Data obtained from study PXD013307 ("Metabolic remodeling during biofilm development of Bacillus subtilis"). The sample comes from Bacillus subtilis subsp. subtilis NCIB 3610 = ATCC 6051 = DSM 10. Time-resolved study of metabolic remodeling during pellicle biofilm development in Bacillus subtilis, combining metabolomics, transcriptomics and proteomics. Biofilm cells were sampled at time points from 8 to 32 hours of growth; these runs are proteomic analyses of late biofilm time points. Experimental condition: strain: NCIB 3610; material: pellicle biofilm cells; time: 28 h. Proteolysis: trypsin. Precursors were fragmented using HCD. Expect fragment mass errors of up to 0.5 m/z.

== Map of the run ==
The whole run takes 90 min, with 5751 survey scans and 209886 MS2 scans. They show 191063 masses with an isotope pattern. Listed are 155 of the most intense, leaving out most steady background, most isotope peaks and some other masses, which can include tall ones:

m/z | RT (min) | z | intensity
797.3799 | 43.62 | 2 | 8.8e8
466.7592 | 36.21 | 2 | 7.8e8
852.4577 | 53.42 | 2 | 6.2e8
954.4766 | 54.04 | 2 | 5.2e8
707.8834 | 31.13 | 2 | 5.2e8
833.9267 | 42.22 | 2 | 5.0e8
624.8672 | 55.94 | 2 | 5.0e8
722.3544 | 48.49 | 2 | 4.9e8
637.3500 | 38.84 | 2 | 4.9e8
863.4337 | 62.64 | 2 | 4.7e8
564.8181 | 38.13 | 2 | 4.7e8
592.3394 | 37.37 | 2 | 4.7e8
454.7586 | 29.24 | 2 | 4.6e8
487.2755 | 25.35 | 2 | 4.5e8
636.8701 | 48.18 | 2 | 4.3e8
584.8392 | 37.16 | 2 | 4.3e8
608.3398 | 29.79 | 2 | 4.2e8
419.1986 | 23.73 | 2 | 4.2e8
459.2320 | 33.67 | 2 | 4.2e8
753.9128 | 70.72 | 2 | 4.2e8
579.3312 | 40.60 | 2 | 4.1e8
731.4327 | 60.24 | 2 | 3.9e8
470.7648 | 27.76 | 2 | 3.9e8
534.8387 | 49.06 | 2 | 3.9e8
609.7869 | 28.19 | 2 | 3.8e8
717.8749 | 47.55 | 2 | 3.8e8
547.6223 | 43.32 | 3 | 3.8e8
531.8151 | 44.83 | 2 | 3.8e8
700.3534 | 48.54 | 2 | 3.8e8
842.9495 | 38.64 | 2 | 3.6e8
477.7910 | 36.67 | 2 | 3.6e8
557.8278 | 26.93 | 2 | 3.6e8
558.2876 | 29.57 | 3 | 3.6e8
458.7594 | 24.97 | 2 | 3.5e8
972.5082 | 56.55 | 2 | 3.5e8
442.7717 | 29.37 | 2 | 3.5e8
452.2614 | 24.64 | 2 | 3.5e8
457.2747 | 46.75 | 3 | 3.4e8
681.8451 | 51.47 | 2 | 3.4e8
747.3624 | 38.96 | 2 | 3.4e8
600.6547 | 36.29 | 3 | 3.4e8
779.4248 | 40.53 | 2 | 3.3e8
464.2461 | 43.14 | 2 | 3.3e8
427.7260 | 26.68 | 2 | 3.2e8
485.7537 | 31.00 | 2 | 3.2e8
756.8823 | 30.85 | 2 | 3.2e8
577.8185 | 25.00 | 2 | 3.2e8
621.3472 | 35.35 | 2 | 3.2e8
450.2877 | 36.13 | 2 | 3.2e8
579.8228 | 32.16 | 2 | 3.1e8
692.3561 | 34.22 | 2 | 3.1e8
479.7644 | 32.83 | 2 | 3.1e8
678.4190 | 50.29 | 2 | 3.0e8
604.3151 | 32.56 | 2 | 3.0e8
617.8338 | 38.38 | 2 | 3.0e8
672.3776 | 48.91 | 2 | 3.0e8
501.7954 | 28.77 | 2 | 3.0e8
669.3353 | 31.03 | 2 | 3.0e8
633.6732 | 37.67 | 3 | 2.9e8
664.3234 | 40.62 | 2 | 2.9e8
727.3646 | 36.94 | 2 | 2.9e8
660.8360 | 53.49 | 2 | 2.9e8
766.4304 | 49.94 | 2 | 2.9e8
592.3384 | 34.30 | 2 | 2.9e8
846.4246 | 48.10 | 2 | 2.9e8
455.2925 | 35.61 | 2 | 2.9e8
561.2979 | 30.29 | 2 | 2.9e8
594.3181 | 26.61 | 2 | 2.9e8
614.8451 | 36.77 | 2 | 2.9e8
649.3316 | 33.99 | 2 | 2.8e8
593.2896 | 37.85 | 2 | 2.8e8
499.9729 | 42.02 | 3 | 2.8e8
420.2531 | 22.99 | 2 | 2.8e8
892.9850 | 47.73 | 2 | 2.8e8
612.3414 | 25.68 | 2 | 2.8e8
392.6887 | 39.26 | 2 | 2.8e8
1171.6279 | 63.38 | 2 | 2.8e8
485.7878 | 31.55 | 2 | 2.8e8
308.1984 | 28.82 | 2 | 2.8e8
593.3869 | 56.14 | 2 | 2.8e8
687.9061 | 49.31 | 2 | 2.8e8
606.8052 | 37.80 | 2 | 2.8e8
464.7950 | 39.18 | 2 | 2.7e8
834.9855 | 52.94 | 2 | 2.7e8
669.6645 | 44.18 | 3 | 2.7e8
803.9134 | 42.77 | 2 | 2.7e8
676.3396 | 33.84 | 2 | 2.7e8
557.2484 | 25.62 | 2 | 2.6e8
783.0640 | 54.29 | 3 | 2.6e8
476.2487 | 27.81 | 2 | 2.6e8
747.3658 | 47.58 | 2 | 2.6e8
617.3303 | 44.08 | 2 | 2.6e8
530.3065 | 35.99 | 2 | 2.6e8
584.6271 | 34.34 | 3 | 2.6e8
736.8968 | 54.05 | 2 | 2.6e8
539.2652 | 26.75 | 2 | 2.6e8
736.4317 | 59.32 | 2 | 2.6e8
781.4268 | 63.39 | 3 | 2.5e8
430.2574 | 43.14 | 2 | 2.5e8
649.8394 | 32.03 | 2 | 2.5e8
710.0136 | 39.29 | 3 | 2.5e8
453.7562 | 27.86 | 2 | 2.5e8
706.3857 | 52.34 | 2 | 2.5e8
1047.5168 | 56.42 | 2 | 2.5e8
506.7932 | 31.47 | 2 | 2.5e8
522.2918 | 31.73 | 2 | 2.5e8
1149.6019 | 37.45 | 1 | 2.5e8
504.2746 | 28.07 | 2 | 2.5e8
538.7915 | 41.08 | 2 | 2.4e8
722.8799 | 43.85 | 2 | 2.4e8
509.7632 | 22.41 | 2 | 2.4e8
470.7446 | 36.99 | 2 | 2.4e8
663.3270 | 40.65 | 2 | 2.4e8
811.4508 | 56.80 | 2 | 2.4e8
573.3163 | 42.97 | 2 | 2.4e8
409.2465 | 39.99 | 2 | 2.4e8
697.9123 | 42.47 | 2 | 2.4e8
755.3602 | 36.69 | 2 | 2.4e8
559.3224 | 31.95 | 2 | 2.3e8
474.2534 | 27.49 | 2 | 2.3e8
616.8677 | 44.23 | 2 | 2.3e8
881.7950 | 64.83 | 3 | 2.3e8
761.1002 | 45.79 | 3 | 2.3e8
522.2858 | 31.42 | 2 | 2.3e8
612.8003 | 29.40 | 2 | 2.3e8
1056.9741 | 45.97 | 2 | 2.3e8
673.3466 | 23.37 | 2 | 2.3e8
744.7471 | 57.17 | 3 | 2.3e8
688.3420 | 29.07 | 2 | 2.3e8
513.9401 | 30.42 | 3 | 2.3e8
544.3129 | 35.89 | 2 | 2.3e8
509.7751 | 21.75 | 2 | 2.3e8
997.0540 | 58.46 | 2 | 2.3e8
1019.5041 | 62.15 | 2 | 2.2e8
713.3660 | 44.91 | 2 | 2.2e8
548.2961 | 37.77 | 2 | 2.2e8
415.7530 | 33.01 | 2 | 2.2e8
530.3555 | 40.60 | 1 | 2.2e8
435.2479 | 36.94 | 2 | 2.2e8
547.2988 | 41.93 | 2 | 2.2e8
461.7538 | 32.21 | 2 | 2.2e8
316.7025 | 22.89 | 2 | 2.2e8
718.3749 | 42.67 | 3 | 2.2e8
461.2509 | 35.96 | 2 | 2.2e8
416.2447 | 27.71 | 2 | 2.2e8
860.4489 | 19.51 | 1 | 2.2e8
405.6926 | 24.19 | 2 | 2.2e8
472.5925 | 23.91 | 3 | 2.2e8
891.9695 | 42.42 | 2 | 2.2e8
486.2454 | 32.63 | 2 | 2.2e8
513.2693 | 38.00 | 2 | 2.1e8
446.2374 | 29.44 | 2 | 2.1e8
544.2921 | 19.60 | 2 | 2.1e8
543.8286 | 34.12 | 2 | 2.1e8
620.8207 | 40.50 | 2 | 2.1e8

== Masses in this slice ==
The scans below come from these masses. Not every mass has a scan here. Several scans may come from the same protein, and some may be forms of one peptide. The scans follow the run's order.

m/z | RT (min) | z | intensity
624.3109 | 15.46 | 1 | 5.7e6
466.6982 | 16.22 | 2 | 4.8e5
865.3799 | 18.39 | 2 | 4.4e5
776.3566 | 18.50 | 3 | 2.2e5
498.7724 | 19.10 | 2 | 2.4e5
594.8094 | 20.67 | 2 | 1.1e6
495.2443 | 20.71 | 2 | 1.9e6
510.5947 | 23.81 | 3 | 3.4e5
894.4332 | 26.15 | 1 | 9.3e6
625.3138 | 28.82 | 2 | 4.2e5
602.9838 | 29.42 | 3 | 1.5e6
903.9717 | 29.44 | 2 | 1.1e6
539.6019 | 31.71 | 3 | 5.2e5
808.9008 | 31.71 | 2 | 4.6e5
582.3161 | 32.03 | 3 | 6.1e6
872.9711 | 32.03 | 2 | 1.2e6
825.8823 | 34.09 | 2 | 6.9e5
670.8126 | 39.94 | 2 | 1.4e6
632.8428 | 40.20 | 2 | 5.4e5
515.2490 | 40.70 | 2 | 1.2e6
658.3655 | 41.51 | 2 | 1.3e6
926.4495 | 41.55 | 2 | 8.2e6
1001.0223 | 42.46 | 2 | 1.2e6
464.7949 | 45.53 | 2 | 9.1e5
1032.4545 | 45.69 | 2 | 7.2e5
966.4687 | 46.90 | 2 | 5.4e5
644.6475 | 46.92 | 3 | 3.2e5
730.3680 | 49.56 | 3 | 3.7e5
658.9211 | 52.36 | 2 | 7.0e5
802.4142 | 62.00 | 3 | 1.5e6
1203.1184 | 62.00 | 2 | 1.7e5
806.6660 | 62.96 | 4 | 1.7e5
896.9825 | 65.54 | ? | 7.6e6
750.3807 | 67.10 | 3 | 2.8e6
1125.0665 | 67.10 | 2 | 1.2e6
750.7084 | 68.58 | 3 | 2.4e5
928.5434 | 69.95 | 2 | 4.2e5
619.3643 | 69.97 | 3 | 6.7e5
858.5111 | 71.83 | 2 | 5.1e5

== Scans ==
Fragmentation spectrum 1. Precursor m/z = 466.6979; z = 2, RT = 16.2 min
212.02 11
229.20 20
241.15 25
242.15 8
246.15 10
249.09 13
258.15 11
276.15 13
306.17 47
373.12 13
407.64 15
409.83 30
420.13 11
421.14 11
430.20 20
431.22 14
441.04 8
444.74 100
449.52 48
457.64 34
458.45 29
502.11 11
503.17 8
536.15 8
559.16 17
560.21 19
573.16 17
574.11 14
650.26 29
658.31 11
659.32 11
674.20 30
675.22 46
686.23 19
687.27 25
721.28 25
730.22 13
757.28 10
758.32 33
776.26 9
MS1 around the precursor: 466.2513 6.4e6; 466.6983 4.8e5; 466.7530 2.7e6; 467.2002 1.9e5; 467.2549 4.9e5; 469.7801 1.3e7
Sequence: NPANDDMR
Assignment confidence: 99%
Fragment annotation: 212.02 = b2, 306.17 = y2, 409.83 = y7++, 457.64 = precursor-H2O++, 536.15 = y4, 650.26 = y5, 721.28 = y6, 758.32 = b7

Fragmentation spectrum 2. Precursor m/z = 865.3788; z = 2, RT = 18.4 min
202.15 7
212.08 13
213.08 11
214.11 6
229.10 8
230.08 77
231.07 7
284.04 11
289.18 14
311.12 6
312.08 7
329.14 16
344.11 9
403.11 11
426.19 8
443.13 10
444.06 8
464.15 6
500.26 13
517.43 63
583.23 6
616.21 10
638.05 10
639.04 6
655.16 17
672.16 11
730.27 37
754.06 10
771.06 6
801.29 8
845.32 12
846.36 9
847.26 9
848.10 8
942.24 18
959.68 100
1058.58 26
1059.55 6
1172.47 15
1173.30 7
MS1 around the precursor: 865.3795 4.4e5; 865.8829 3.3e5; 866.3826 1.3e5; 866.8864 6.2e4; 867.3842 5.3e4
Sequence: DNVDNNVNDNVNNNR
Assignment confidence: 99%
Fragment annotation: 202.15 = a2, 212.08 = b2-H2O, 230.08 = b2, 289.18 = y2, 311.12 = b3-H2O, 312.08 = b3-NH3, 329.14 = b3, 403.11 = y3, 426.19 = b4-H2O, 500.26 = y4-NH3, 517.43 = y4, 616.21 = y5, 655.16 = b6-NH3, 672.16 = b6, 730.27 = y6, 771.06 = b7, 845.32 = y7, 959.68 = y8, 1058.58 = y9, 1059.55 = y9 13C, 1172.47 = y10, 1173.30 = y10 13C

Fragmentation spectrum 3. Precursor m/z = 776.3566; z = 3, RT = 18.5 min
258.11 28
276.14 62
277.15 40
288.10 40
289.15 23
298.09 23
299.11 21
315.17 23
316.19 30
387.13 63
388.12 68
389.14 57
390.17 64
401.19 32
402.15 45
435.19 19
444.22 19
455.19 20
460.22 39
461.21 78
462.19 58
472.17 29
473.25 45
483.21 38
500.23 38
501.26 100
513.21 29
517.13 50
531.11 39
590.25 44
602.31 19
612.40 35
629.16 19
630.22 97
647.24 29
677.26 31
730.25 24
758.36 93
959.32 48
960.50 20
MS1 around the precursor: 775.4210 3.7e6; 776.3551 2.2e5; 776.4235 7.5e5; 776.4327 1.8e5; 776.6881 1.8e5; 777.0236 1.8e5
Compared with scan 2, this peptide measures about 597.30 Da heavier. Shared peaks include scan 2's y4, y6 and y8.
Sequence: NVNNRDNVDNNVNDNVNNNR
Assignment confidence: 60%
Fragment annotation: 517.13 = y4, 730.25 = y6, 959.32 = y8, 960.50 = y8 13C

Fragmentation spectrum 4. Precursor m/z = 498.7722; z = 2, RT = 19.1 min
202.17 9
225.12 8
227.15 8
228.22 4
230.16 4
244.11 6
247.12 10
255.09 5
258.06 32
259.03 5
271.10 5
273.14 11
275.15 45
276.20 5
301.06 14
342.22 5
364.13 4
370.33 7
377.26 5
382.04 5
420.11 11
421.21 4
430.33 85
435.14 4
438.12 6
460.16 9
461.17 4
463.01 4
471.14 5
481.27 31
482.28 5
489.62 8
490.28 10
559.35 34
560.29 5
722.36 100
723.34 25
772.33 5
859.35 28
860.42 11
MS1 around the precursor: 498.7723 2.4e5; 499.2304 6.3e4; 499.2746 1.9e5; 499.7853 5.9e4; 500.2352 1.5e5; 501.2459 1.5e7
Sequence: HHYVTAIR
Assignment confidence: 80%
Fragment annotation: 247.12 = a2, 275.15 = b2, 342.22 = y3-NH3, 420.11 = b3-H2O, 421.21 = b3-H2O 13C, 430.33 = y7++, 438.12 = b3, 460.16 = y4, 489.62 = precursor-H2O++, 559.35 = y5, 560.29 = y5 13C, 722.36 = y6, 723.34 = y6 13C, 859.35 = y7, 860.42 = y7 13C

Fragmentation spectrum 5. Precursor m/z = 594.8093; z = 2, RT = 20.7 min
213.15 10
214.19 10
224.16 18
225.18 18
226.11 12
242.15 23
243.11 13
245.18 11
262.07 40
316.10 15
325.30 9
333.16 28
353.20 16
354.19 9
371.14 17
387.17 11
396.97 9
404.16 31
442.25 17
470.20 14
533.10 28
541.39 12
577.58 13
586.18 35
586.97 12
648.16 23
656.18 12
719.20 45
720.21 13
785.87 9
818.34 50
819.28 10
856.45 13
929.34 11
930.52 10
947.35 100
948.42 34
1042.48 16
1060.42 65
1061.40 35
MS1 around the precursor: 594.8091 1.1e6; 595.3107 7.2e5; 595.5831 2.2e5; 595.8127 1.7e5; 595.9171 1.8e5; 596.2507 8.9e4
Sequence: KLEVADEAADK
Assignment confidence: 99%
Fragment annotation: 224.16 = b2-H2O, 242.15 = b2, 262.07 = y2, 316.10 = y3-NH3, 333.16 = y3, 353.20 = b3-H2O, 371.14 = b3, 387.17 = y4-NH3, 404.16 = y4, 442.25 = a4, 470.20 = b4, 533.10 = y5, 541.39 = b5, 648.16 = y6, 656.18 = b6, 719.20 = y7, 720.21 = y7 13C, 818.34 = y8, 819.28 = y8 13C, 856.45 = b8, 929.34 = y9-H2O, 947.35 = y9, 948.42 = y9 13C, 1042.48 = b10, 1060.42 = y10, 1061.40 = y10 13C

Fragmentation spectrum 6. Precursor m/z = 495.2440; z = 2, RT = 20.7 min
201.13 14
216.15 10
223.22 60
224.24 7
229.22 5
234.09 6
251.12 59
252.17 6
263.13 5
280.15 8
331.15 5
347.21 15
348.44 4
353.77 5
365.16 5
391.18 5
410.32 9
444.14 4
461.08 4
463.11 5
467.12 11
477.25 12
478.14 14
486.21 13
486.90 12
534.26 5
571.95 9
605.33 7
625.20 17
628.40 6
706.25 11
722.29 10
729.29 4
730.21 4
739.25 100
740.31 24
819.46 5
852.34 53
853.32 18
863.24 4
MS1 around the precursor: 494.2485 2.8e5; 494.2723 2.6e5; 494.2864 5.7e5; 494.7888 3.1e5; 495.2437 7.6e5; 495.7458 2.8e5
Sequence: HLNFSSER
Assignment confidence: 99%
Fragment annotation: 223.22 = a2, 234.09 = b2-NH3, 251.12 = b2, 347.21 = b3-H2O, 365.16 = b3, 391.18 = y3, 461.08 = y4-NH3, 478.14 = y4, 486.21 = precursor-H2O++, 625.20 = y5, 722.29 = y6-NH3, 739.25 = y6, 740.31 = y6 13C, 852.34 = y7, 853.32 = y7 13C

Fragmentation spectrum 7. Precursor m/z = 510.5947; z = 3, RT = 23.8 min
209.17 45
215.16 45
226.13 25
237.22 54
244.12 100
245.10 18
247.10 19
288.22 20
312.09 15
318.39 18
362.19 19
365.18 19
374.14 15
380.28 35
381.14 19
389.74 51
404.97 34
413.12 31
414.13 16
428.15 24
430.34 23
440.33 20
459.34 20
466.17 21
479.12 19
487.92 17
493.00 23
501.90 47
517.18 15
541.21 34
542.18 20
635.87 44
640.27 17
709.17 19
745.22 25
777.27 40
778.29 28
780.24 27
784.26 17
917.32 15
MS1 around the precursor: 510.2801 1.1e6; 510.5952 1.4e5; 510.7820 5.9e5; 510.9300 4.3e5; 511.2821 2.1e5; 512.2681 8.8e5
Sequence: IEQEIHSQVGAYR
Assignment confidence: 90%
Fragment annotation: 215.16 = a2, 459.34 = y8++, 466.17 = y4, 709.17 = y12++, 780.24 = y7, 917.32 = y8

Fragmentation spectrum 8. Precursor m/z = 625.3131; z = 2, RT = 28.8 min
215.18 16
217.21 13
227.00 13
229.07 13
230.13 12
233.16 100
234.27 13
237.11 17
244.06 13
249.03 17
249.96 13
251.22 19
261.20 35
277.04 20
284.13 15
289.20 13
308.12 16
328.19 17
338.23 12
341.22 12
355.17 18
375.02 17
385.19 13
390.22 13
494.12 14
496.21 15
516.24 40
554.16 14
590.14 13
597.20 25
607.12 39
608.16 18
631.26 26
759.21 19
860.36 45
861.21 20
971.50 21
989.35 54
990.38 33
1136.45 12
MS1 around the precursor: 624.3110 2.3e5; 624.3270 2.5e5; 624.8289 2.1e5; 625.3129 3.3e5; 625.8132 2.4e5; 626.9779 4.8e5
Sequence: LFETQDNLNR
Assignment confidence: 99%
Fragment annotation: 233.16 = a2, 261.20 = b2, 289.20 = y2, 385.19 = y3-NH3, 390.22 = b3, 516.24 = y4, 631.26 = y5, 759.21 = y6, 860.36 = y7, 861.21 = y7 13C, 989.35 = y8, 990.38 = y8 13C, 1136.45 = y9

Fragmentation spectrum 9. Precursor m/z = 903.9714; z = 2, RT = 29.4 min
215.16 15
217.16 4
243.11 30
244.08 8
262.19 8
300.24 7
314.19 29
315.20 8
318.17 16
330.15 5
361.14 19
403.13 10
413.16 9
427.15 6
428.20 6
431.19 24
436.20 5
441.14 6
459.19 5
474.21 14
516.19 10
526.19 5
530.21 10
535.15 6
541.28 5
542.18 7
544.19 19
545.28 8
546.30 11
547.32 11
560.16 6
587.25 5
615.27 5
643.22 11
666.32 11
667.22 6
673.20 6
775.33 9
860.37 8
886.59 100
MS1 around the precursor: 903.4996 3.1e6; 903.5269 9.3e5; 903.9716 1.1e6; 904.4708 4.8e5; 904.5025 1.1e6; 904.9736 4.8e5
Sequence: LEALSEQNQKPSHNVI
Assignment confidence: 90%
Fragment annotation: 215.16 = a2, 243.11 = b2, 314.19 = b3, 427.15 = b4, 615.27 = a6, 643.22 = b6, 666.32 = y6

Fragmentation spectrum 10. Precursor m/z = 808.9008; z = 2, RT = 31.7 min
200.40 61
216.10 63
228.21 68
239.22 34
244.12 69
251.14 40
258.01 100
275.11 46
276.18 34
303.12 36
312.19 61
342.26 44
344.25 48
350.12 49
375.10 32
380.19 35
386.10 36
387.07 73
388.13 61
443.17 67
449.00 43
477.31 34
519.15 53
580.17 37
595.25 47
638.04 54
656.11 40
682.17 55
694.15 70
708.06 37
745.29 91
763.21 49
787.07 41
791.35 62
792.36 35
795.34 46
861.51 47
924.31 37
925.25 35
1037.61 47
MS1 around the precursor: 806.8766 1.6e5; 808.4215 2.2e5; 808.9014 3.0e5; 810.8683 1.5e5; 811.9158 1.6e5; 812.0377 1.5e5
Sequence: NINTHLELYDQEK
Assignment confidence: 99%
Fragment annotation: 228.21 = b2, 342.26 = b3, 443.17 = b4, 519.15 = y4, 580.17 = b5, 682.17 = y5, 795.34 = y6, 924.31 = y7, 1037.61 = y8

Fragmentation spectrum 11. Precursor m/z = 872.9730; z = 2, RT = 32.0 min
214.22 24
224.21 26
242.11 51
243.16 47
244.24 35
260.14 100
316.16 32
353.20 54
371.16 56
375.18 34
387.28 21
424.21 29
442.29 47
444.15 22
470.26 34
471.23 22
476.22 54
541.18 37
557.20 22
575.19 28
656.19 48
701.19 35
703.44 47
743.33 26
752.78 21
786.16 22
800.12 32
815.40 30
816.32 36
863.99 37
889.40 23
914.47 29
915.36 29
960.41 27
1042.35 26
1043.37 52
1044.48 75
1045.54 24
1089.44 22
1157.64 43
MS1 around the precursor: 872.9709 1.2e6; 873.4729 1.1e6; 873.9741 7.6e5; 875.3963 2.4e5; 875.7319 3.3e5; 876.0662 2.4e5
Compared with scan 5, this peptide measures about 556.33 Da heavier. Recurring here: that scan's b2, b3, b4, b5, b6 and b10. Shifted by that mass: that scan's y3 to 889.40 (y8 here), y4 to 960.41 (y9 here), y5 to 1089.44 (y10 here).
Sequence: KLEVADEAADKVTDLK
Assignment confidence: 99%
Fragment annotation: 214.22 = a2, 224.21 = b2-H2O, 242.11 = b2, 260.14 = y2, 353.20 = b3-H2O, 371.16 = b3, 375.18 = y3, 442.29 = a4, 470.26 = b4, 476.22 = y4, 541.18 = b5, 557.20 = y5-H2O, 575.19 = y5, 656.19 = b6, 703.44 = y6, 743.33 = b14++ or y14-H2O++, 752.78 = y14++, 863.99 = precursor-H2O++, 889.40 = y8, 960.41 = y9, 1042.35 = b10, 1089.44 = y10

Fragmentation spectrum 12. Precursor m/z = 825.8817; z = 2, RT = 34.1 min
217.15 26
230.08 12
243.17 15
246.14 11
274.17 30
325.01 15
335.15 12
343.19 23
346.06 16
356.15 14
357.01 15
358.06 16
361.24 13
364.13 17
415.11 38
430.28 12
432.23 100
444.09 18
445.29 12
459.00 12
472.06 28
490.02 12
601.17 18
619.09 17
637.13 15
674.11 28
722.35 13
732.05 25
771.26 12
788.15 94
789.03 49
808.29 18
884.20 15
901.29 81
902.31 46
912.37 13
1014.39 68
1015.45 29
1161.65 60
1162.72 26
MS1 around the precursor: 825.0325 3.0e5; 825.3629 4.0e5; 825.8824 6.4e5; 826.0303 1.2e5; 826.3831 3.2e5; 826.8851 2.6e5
Sequence: SGESEFLINNQPC[Carbamidomethyl]R
Assignment confidence: 99%
Fragment annotation: 246.14 = a3, 274.17 = b3, 335.15 = y2, 343.19 = b4-H2O, 361.24 = b4, 415.11 = y3-NH3, 432.23 = y3, 472.06 = b5-H2O, 490.02 = b5, 619.09 = b6-H2O, 637.13 = b6, 674.11 = y5, 771.26 = y6-NH3, 788.15 = y6, 789.03 = y6 13C, 884.20 = y7-NH3, 901.29 = y7, 902.31 = y7 13C, 1014.39 = y8, 1015.45 = y8 13C, 1161.65 = y9, 1162.72 = y9 13C

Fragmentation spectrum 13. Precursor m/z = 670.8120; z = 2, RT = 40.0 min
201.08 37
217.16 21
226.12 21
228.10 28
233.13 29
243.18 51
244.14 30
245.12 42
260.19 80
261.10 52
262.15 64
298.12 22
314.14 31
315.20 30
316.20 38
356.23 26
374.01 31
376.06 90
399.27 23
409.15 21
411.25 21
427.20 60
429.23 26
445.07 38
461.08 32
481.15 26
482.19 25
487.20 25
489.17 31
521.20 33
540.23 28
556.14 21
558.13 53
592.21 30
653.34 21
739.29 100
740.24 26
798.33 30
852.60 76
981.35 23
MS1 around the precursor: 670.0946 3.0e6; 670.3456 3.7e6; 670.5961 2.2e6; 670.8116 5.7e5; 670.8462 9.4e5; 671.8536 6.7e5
Sequence: MEDIIFAGSDSR
Assignment confidence: 99%
Fragment annotation: 233.13 = a2, 262.15 = y2, 376.06 = b3, 427.20 = y8++, 489.17 = b4, 521.20 = y5, 592.21 = y6, 739.29 = y7, 740.24 = y7 13C

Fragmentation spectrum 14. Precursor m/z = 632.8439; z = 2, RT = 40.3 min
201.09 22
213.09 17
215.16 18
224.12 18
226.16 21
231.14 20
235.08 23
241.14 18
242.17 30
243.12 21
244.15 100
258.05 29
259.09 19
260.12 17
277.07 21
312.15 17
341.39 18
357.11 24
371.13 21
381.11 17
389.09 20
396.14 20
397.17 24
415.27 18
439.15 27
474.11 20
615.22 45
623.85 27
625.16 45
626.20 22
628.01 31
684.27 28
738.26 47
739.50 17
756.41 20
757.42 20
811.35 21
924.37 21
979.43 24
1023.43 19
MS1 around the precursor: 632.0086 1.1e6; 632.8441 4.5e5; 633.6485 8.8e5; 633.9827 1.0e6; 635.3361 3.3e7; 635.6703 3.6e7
Sequence: VAENLLSVYEK
Assignment confidence: 90%
Fragment annotation: 258.05 = y2-H2O, 396.14 = b4-H2O, 397.17 = b4-NH3, 439.15 = y3, 623.85 = precursor-H2O++, 625.16 = y5, 626.20 = y5 13C, 738.26 = y6

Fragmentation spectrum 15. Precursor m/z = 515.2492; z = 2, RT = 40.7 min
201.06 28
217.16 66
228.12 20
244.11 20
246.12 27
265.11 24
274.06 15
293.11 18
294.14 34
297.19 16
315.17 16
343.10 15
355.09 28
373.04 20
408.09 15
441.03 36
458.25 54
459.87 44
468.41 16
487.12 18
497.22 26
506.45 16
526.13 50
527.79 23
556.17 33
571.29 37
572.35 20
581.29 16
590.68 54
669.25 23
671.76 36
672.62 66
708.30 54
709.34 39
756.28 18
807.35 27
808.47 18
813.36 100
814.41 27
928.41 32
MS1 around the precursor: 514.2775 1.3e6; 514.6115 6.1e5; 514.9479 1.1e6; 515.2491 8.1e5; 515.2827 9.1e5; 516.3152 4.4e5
Sequence: TDGSIDFFK
Assignment confidence: 99%
Fragment annotation: 217.16 = b2, 246.12 = a3, 274.06 = b3, 294.14 = y2, 343.10 = b4-H2O, 441.03 = y3, 506.45 = precursor-H2O++, 556.17 = y4, 571.29 = b6-H2O, 669.25 = y5, 756.28 = y6, 813.36 = y7, 814.41 = y7 13C, 928.41 = y8

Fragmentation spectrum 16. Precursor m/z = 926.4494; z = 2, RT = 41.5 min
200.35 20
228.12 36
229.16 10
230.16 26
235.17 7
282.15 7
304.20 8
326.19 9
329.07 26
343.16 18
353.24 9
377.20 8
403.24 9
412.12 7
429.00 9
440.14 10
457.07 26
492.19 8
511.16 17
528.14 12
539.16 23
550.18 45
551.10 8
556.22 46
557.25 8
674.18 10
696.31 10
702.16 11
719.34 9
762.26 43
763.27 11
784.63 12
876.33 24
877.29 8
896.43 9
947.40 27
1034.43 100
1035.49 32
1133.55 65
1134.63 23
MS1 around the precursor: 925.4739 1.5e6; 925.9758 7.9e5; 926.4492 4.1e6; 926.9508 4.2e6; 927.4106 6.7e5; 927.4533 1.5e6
Sequence: NIDNVYVSANPDFVER
Assignment confidence: 99%
Fragment annotation: 228.12 = b2, 304.20 = y2, 326.19 = b3-NH3, 343.16 = b3, 403.24 = y3, 440.14 = b4-NH3, 457.07 = b4, 528.14 = a5, 539.16 = b5-NH3, 550.18 = y4, 551.10 = y4 13C, 556.22 = b5, 557.25 = b5 13C, 702.16 = b6-NH3, 719.34 = b6, 762.26 = y6, 763.27 = y6 13C, 876.33 = y7, 877.29 = y7 13C, 947.40 = y8, 1034.43 = y9, 1035.49 = y9 13C, 1133.55 = y10, 1134.63 = y10 13C

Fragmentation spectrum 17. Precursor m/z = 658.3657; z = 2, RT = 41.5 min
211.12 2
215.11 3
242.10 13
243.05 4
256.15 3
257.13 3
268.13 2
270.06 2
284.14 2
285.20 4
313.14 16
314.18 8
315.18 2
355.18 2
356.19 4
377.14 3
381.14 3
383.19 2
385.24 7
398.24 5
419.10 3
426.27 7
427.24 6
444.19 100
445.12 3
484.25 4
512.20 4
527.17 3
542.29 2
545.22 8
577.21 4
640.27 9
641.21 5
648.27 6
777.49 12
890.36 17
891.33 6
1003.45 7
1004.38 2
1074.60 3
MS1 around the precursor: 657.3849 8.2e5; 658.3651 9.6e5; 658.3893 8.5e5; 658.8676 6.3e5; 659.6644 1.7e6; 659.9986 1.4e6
Sequence: GIAAIIEASANGTK
Assignment confidence: 99%
Fragment annotation: 242.10 = b3, 285.20 = a4, 313.14 = b4, 398.24 = a5, 419.10 = y4, 426.27 = b5, 577.21 = y6, 640.27 = a7, 648.27 = y7, 777.49 = y8, 890.36 = y9, 891.33 = y9 13C, 1003.45 = y10, 1004.38 = y10 13C, 1074.60 = y11

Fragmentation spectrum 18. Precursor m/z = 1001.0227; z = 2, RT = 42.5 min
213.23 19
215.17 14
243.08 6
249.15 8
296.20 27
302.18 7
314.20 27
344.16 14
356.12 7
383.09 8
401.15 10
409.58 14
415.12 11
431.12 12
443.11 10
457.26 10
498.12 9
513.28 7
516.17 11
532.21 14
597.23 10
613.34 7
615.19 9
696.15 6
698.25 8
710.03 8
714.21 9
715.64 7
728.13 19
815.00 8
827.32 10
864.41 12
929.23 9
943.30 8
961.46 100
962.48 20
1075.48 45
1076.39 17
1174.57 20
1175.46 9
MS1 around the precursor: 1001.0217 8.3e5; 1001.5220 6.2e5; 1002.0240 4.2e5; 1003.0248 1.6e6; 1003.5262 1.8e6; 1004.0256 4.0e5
Sequence: IVTLEGDVVNPGGSMTGGAVK
Assignment confidence: 99%
Fragment annotation: 213.23 = b2, 296.20 = b3-H2O, 314.20 = b3, 356.12 = y4-H2O, 431.12 = y5, 532.21 = y6, 613.34 = b6, 827.32 = b8, 864.41 = y10, 961.46 = y11, 962.48 = y11 13C, 1075.48 = y12, 1076.39 = y12 13C, 1174.57 = y13, 1175.46 = y13 13C

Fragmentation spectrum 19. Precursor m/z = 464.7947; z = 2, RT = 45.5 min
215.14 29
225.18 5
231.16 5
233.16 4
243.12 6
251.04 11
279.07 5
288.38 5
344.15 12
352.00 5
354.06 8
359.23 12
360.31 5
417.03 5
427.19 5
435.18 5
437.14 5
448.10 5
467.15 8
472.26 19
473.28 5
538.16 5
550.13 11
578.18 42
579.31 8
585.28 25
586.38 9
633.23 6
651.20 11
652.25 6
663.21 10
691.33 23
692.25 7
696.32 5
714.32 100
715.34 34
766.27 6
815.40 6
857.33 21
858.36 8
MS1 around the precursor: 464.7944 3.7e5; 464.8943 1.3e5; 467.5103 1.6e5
Sequence: TIELIALR
Assignment confidence: 99%
Fragment annotation: 215.14 = b2, 344.15 = b3, 359.23 = y3, 472.26 = y4, 473.28 = y4 13C, 585.28 = y5, 586.38 = y5 13C, 696.32 = y6-H2O, 714.32 = y6, 715.34 = y6 13C

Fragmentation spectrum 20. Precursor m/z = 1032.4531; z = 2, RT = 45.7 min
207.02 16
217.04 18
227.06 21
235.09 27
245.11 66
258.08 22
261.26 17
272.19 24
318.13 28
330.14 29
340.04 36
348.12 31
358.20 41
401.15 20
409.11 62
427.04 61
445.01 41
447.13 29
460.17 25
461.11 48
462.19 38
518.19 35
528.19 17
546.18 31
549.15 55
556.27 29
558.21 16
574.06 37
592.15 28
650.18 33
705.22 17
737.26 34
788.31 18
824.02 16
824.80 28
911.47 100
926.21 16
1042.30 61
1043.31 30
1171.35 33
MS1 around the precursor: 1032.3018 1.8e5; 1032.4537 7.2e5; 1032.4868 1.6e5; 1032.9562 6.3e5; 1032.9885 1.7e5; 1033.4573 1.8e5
Sequence: EDLSFLTSEMSSSTSGEEK
Assignment confidence: 99%
Fragment annotation: 217.04 = a2, 227.06 = b2-H2O, 245.11 = b2, 258.08 = y2-H2O, 330.14 = a3, 340.04 = b3-H2O, 358.20 = b3, 427.04 = b4-H2O, 445.01 = b4, 549.15 = y5, 574.06 = b5-H2O, 592.15 = b5, 650.18 = y6, 705.22 = b6, 737.26 = y7, 788.31 = b7-H2O, 824.02 = y8, 911.47 = y9, 1042.30 = y10, 1043.31 = y10 13C, 1171.35 = y11

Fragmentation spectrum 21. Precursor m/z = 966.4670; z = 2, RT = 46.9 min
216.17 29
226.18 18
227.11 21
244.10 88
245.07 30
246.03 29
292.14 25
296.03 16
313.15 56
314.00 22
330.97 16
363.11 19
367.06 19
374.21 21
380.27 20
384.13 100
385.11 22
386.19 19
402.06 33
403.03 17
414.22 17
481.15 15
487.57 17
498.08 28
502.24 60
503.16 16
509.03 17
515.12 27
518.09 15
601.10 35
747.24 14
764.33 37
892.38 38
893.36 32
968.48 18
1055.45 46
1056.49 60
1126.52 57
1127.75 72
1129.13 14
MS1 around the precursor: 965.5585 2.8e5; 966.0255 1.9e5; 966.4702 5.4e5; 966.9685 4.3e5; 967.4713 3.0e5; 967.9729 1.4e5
Sequence: NESALYQAYQYVQQAR
Assignment confidence: 99%
Fragment annotation: 216.17 = a2, 227.11 = b2-NH3, 244.10 = b2, 330.97 = b3, 374.21 = y3, 384.13 = b4-H2O, 402.06 = b4, 498.08 = b5-NH3, 502.24 = y4, 503.16 = y4 13C, 515.12 = b5, 601.10 = y5, 747.24 = y6-NH3, 764.33 = y6, 892.38 = y7, 1055.45 = y8, 1126.52 = y9

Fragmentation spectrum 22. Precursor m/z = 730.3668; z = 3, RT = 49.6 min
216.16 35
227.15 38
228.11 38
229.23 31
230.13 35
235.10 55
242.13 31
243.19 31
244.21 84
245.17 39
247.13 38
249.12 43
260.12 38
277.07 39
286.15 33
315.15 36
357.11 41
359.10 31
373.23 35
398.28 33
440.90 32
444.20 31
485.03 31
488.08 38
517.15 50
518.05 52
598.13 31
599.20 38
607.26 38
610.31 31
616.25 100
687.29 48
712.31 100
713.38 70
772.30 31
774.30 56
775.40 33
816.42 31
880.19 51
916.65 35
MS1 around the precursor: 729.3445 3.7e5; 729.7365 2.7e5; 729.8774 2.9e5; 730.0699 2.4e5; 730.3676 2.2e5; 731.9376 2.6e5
Sequence: NELQLLDDQMSQSAVTLQR
Assignment confidence: 90%
Fragment annotation: 357.11 = b3, 517.15 = y4, 598.13 = b5, 616.25 = y5, 687.29 = y6, 774.30 = y7, 775.40 = y7 13C

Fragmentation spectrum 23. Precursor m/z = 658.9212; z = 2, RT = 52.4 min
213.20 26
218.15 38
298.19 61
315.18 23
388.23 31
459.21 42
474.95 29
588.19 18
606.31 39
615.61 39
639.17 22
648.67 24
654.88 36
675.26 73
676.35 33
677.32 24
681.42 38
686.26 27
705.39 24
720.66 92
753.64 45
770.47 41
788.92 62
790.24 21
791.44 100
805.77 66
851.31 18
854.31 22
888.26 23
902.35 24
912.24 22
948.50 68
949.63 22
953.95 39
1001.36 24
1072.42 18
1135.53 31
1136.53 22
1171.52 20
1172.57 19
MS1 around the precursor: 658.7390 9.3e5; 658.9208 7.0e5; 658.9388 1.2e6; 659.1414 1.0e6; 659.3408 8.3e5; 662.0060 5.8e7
Sequence: ALLAPGLPGIVAPK
Assignment confidence: 90%
Fragment annotation: 298.19 = b3, 315.18 = y3, 474.95 = y10++, 681.42 = y7, 705.39 = a8, 790.24 = b9, 851.31 = y9, 948.50 = y10, 949.63 = y10 13C

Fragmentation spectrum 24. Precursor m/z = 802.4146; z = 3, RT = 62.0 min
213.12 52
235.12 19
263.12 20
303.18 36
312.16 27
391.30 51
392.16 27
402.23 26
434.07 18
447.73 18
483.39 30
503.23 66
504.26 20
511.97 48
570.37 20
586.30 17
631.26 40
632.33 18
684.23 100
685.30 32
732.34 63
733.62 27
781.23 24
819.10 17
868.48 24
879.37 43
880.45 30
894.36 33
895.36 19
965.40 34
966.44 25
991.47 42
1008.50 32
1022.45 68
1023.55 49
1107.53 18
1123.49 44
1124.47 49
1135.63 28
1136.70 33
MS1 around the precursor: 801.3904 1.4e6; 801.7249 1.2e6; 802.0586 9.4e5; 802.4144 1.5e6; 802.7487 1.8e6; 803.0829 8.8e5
Sequence: RIQNGDPIAGLFDEFTQTVQR
Assignment confidence: 99%
Fragment annotation: 303.18 = y2, 391.30 = b7++, 402.23 = y3, 447.73 = b8++, 483.39 = b9++, 503.23 = y4, 504.26 = y4 13C, 511.97 = b10++, 631.26 = y5, 632.33 = y5 13C, 684.23 = b6, 685.30 = b6 13C, 732.34 = y6, 781.23 = b7, 879.37 = y7, 880.45 = y7 13C, 894.36 = b8, 895.36 = b8 13C, 965.40 = b9, 966.44 = b9 13C, 1008.50 = y8, 1022.45 = b10, 1023.55 = b10 13C, 1123.49 = y9, 1135.63 = b11

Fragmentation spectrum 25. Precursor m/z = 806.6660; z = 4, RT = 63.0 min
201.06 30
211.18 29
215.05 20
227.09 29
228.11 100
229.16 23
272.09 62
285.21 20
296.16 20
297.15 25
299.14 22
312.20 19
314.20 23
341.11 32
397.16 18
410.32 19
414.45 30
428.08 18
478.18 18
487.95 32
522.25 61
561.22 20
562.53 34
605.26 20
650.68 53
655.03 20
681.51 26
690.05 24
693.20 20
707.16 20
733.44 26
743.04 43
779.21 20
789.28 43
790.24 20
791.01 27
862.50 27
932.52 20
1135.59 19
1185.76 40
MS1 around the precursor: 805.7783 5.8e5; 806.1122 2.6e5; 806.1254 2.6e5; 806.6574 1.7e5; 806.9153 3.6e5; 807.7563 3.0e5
Sequence: LNLAEVTLTLDNDDHFLPIDFHEVSVTR
Assignment confidence: 90%
Fragment annotation: 228.11 = b2, 341.11 = b3, 414.45 = y7++, 487.95 = y8++, 561.22 = y5, 690.05 = y6, 791.01 = y20+++, 1185.76 = y20++

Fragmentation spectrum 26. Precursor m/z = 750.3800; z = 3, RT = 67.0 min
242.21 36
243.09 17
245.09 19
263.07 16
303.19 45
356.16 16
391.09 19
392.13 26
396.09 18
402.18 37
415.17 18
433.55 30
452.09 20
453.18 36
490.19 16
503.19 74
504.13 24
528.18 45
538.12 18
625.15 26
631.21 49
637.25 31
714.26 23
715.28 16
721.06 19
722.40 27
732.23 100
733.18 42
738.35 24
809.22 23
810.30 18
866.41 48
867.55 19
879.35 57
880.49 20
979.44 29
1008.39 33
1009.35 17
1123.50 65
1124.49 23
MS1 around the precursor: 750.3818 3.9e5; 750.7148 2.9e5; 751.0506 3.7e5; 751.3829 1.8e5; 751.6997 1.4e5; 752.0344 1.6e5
Against scan 24, this peptide measures about 156.10 Da lighter. Shared peaks include that scan's y2, y3, y4, y5, y6, y7, y8 and y9. Shifted by that mass: scan 24's b6 to 528.18 (b5 here), b7 to 625.15 (b6 here), b8 to 738.35 (b7 here), b9 to 809.22 (b8 here), b10 to 866.41 (b9 here).
Sequence: IQNGDPIAGLFDEFTQTVQR
Assignment confidence: 99%
Fragment annotation: 242.21 = b2, 303.19 = y2, 356.16 = b3, 396.09 = b4-NH3, 402.18 = y3, 490.19 = b10++, 503.19 = y4, 504.13 = y4 13C, 528.18 = b5, 625.15 = b6, 631.21 = y5, 714.26 = y6-H2O, 721.06 = y12++, 732.23 = y6, 733.18 = y6 13C, 738.35 = b7, 809.22 = b8, 866.41 = b9, 867.55 = b9 13C, 879.35 = y7, 880.49 = y7 13C, 979.44 = b10, 1008.39 = y8, 1009.35 = y8 13C, 1123.50 = y9, 1124.49 = y9 13C

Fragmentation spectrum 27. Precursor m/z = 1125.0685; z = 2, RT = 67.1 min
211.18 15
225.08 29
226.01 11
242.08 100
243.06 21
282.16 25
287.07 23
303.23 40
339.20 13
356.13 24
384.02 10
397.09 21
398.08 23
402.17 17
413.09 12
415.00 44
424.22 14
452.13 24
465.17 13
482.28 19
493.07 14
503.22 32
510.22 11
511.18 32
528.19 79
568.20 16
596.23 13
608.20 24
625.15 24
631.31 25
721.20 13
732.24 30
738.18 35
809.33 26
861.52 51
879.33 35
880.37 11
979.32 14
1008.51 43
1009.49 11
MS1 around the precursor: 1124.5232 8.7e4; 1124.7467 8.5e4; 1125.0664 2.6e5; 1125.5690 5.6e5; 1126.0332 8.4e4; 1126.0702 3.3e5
The same neutral mass as scan 26, in a different charge state and at about the same time. The peaks in common include that scan's b10, y2, y3, y4, y5, y6, y7 and y8.
Sequence: IQNGDPIAGLFDEFTQTVQR
Assignment confidence: 99%
Fragment annotation: 225.08 = b2-NH3, 242.08 = b2, 303.23 = y2, 339.20 = b3-NH3, 356.13 = b3, 402.17 = y3, 413.09 = b4, 503.22 = y4, 510.22 = b5-H2O, 511.18 = b5-NH3, 528.19 = b5, 608.20 = b6-NH3, 625.15 = b6, 631.31 = y5, 721.20 = b7-NH3, 732.24 = y6, 738.18 = b7, 809.33 = b8, 861.52 = y15++, 879.33 = y7, 880.37 = y7 13C, 979.32 = b10, 1008.51 = y8, 1009.49 = y8 13C

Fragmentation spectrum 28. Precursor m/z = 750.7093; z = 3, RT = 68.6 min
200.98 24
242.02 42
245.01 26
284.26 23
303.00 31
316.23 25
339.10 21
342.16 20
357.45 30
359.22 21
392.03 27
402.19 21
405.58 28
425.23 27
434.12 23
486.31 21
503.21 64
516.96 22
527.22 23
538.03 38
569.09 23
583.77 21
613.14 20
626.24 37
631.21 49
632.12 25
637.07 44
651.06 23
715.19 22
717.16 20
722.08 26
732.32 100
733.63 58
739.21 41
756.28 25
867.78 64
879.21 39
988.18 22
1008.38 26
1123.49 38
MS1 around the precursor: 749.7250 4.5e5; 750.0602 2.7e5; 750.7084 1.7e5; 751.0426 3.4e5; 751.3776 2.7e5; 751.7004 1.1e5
Relative to scan 27, the neutral mass is about 0.98 Da heavier. Shared peaks include that scan's b2, y2, y3, y4, y5, y6, y7 and y8.
Sequence: IQN[Deamidated]GDPIAGLFDEFTQTVQR
Assignment confidence: 90%
Fragment annotation: 242.02 = b2, 303.00 = y2, 316.23 = y5++, 339.10 = b3-H2O, 402.19 = y3, 405.58 = b8++, 434.12 = b9++, 486.31 = y4-NH3, 503.21 = y4, 626.24 = b6, 631.21 = y5, 632.12 = y5 13C, 715.19 = y6-NH3, 732.32 = y6, 739.21 = b7, 756.28 = y13++, 879.21 = y7, 1008.38 = y8, 1123.49 = y9

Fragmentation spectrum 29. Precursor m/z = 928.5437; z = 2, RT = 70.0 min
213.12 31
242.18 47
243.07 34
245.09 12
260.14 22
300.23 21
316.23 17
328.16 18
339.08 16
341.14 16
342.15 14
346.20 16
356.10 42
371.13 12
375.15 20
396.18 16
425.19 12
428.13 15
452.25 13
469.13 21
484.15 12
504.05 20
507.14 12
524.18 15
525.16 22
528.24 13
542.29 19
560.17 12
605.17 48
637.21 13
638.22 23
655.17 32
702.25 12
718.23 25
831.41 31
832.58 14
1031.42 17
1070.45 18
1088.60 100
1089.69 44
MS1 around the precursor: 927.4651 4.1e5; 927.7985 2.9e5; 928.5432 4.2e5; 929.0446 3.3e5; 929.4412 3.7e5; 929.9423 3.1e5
Sequence: SVIQNLLGTVLITEDLK
Assignment confidence: 99%
Fragment annotation: 242.18 = y2-H2O, 260.14 = y2, 300.23 = b3, 375.15 = y3, 428.13 = b4, 504.05 = y4, 524.18 = b5-H2O, 525.16 = b5-NH3, 542.29 = b5, 605.17 = y5, 637.21 = b6-H2O, 638.22 = b6-NH3, 655.17 = b6, 718.23 = y6, 831.41 = y7, 832.58 = y7 13C, 1031.42 = y9, 1070.45 = y10-H2O, 1088.60 = y10, 1089.69 = y10 13C

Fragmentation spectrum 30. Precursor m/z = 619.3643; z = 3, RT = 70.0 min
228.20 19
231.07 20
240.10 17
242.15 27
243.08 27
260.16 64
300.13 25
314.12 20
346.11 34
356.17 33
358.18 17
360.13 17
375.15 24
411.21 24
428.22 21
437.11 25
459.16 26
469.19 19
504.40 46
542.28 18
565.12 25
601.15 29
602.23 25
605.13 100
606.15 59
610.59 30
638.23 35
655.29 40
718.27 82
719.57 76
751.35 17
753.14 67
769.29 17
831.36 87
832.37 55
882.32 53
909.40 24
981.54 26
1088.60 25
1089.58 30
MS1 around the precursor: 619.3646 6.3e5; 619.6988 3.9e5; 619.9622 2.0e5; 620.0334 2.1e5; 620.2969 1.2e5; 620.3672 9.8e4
The same neutral mass as scan 29, at another charge and at about the same time. The peaks in common include that scan's b5, b6, y2, y3, y5, y6, y7 and y10.
Sequence: SVIQNLLGTVLITEDLK
Assignment confidence: 99%
Fragment annotation: 242.15 = y2-H2O, 260.16 = y2, 300.13 = b3, 358.18 = y3-NH3, 375.15 = y3, 411.21 = b4-NH3, 428.22 = b4, 504.40 = y4 or b10-H2O++, 542.28 = b5, 601.15 = y11++, 605.13 = y5, 655.29 = b6, 718.27 = y6, 751.35 = b7-NH3, 831.36 = y7, 832.37 = y7 13C, 1088.60 = y10

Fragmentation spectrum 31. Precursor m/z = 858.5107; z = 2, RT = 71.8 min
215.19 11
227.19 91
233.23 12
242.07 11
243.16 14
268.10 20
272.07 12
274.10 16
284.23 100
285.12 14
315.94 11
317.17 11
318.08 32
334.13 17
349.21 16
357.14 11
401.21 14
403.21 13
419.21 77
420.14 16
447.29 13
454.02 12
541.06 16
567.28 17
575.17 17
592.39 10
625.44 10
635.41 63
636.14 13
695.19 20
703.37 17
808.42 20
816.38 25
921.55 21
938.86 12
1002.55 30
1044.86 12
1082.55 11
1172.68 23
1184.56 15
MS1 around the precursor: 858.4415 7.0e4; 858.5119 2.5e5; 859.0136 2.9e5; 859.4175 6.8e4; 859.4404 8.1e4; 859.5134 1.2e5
Sequence: LLGYPGLWLQLLTTK
Assignment confidence: 99%
Fragment annotation: 227.19 = b2, 284.23 = b3, 349.21 = y3, 419.21 = a4, 447.29 = b4, 635.41 = y11++, 703.37 = y6, 816.38 = y7, 1002.55 = y8, 1172.68 = y10

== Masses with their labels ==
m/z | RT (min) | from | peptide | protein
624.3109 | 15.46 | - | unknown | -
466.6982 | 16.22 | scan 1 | NPANDDMR | yhcN
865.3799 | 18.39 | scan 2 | DNVDNNVNDNVNNNR | yhcN
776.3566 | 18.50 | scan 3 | NVNNRDNVDNNVNDNVNNNR (uncertain) | yhcN, if the peptide is right
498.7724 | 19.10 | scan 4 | HHYVTAIR (uncertain) | yqhQ, if the peptide is right
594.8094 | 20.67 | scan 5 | KLEVADEAADK | yhcN
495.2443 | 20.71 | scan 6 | HLNFSSER | yqhQ
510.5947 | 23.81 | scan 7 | IEQEIHSQVGAYR | smc
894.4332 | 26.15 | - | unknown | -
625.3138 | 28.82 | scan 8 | LFETQDNLNR | smc
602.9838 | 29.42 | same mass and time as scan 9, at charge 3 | LEALSEQNQKPSHNVI | yqhQ
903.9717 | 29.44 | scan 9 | LEALSEQNQKPSHNVI | yqhQ
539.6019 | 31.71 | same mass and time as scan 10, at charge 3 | NINTHLELYDQEK | smc
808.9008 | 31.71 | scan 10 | NINTHLELYDQEK | smc
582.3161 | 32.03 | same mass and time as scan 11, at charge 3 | KLEVADEAADKVTDLK | yhcN
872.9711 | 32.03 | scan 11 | KLEVADEAADKVTDLK | yhcN
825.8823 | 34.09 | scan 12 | SGESEFLINNQPC[Carbamidomethyl]R | smc
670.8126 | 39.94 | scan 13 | MEDIIFAGSDSR | smc
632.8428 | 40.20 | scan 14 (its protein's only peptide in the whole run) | VAENLLSVYEK | cotSA (rests on one peptide)
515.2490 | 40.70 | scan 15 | TDGSIDFFK | yqhQ
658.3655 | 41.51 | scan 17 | GIAAIIEASANGTK | yqhQ
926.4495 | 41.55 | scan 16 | NIDNVYVSANPDFVER | yhcN
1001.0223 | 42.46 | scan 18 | IVTLEGDVVNPGGSMTGGAVK | smc
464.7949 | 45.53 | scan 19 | TIELIALR | smc
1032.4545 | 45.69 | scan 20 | EDLSFLTSEMSSSTSGEEK | smc
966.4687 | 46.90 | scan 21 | NESALYQAYQYVQQAR | smc
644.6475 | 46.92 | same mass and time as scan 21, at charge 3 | NESALYQAYQYVQQAR | smc
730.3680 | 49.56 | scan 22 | NELQLLDDQMSQSAVTLQR | smc
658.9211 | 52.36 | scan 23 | ALLAPGLPGIVAPK | dpaA
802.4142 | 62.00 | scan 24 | RIQNGDPIAGLFDEFTQTVQR | yhcN
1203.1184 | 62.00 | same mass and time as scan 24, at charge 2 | RIQNGDPIAGLFDEFTQTVQR | yhcN
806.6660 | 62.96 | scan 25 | LNLAEVTLTLDNDDHFLPIDFHEVSVTR | smc
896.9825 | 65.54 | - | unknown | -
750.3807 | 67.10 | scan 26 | IQNGDPIAGLFDEFTQTVQR | yhcN
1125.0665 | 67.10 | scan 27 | IQNGDPIAGLFDEFTQTVQR | yhcN
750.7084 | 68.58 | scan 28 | IQN[Deamidated]GDPIAGLFDEFTQTVQR | yhcN
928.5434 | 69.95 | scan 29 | SVIQNLLGTVLITEDLK | smc
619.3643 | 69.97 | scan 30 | SVIQNLLGTVLITEDLK | smc
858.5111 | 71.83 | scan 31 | LLGYPGLWLQLLTTK | yqhQ

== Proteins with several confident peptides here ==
- Scans 1, 2, 5, 11, 16, 24, 26, 27 and 28: 7 peptides of Probable spore germination lipoprotein YhcN (yhcN, P54598). These scans cover residues 43-50, 56-70, 80-95, 141-156 and 163-183 of its 189 residues. Scan 3 may belong here too.
- Scans 6, 9, 15, 17 and 31: 5 peptides of Uncharacterized protein YqhQ (yqhQ, P54515). These scans cover residues 34-42, 62-83, 269-283 and 303-318 of its 318 residues. Scan 4 may belong here too.
- Scans 7, 8, 10, 12, 13, 18, 19, 20, 21, 22, 25, 29 and 30: 12 peptides of Chromosome partition protein Smc (smc, P51834). These scans cover residues 61-72, 75-102, 107-120, 181-190, 397-415, 444-456, 472-487, 615-631, 646-666, 744-756, 852-870 and 885-892 of its 1186 residues.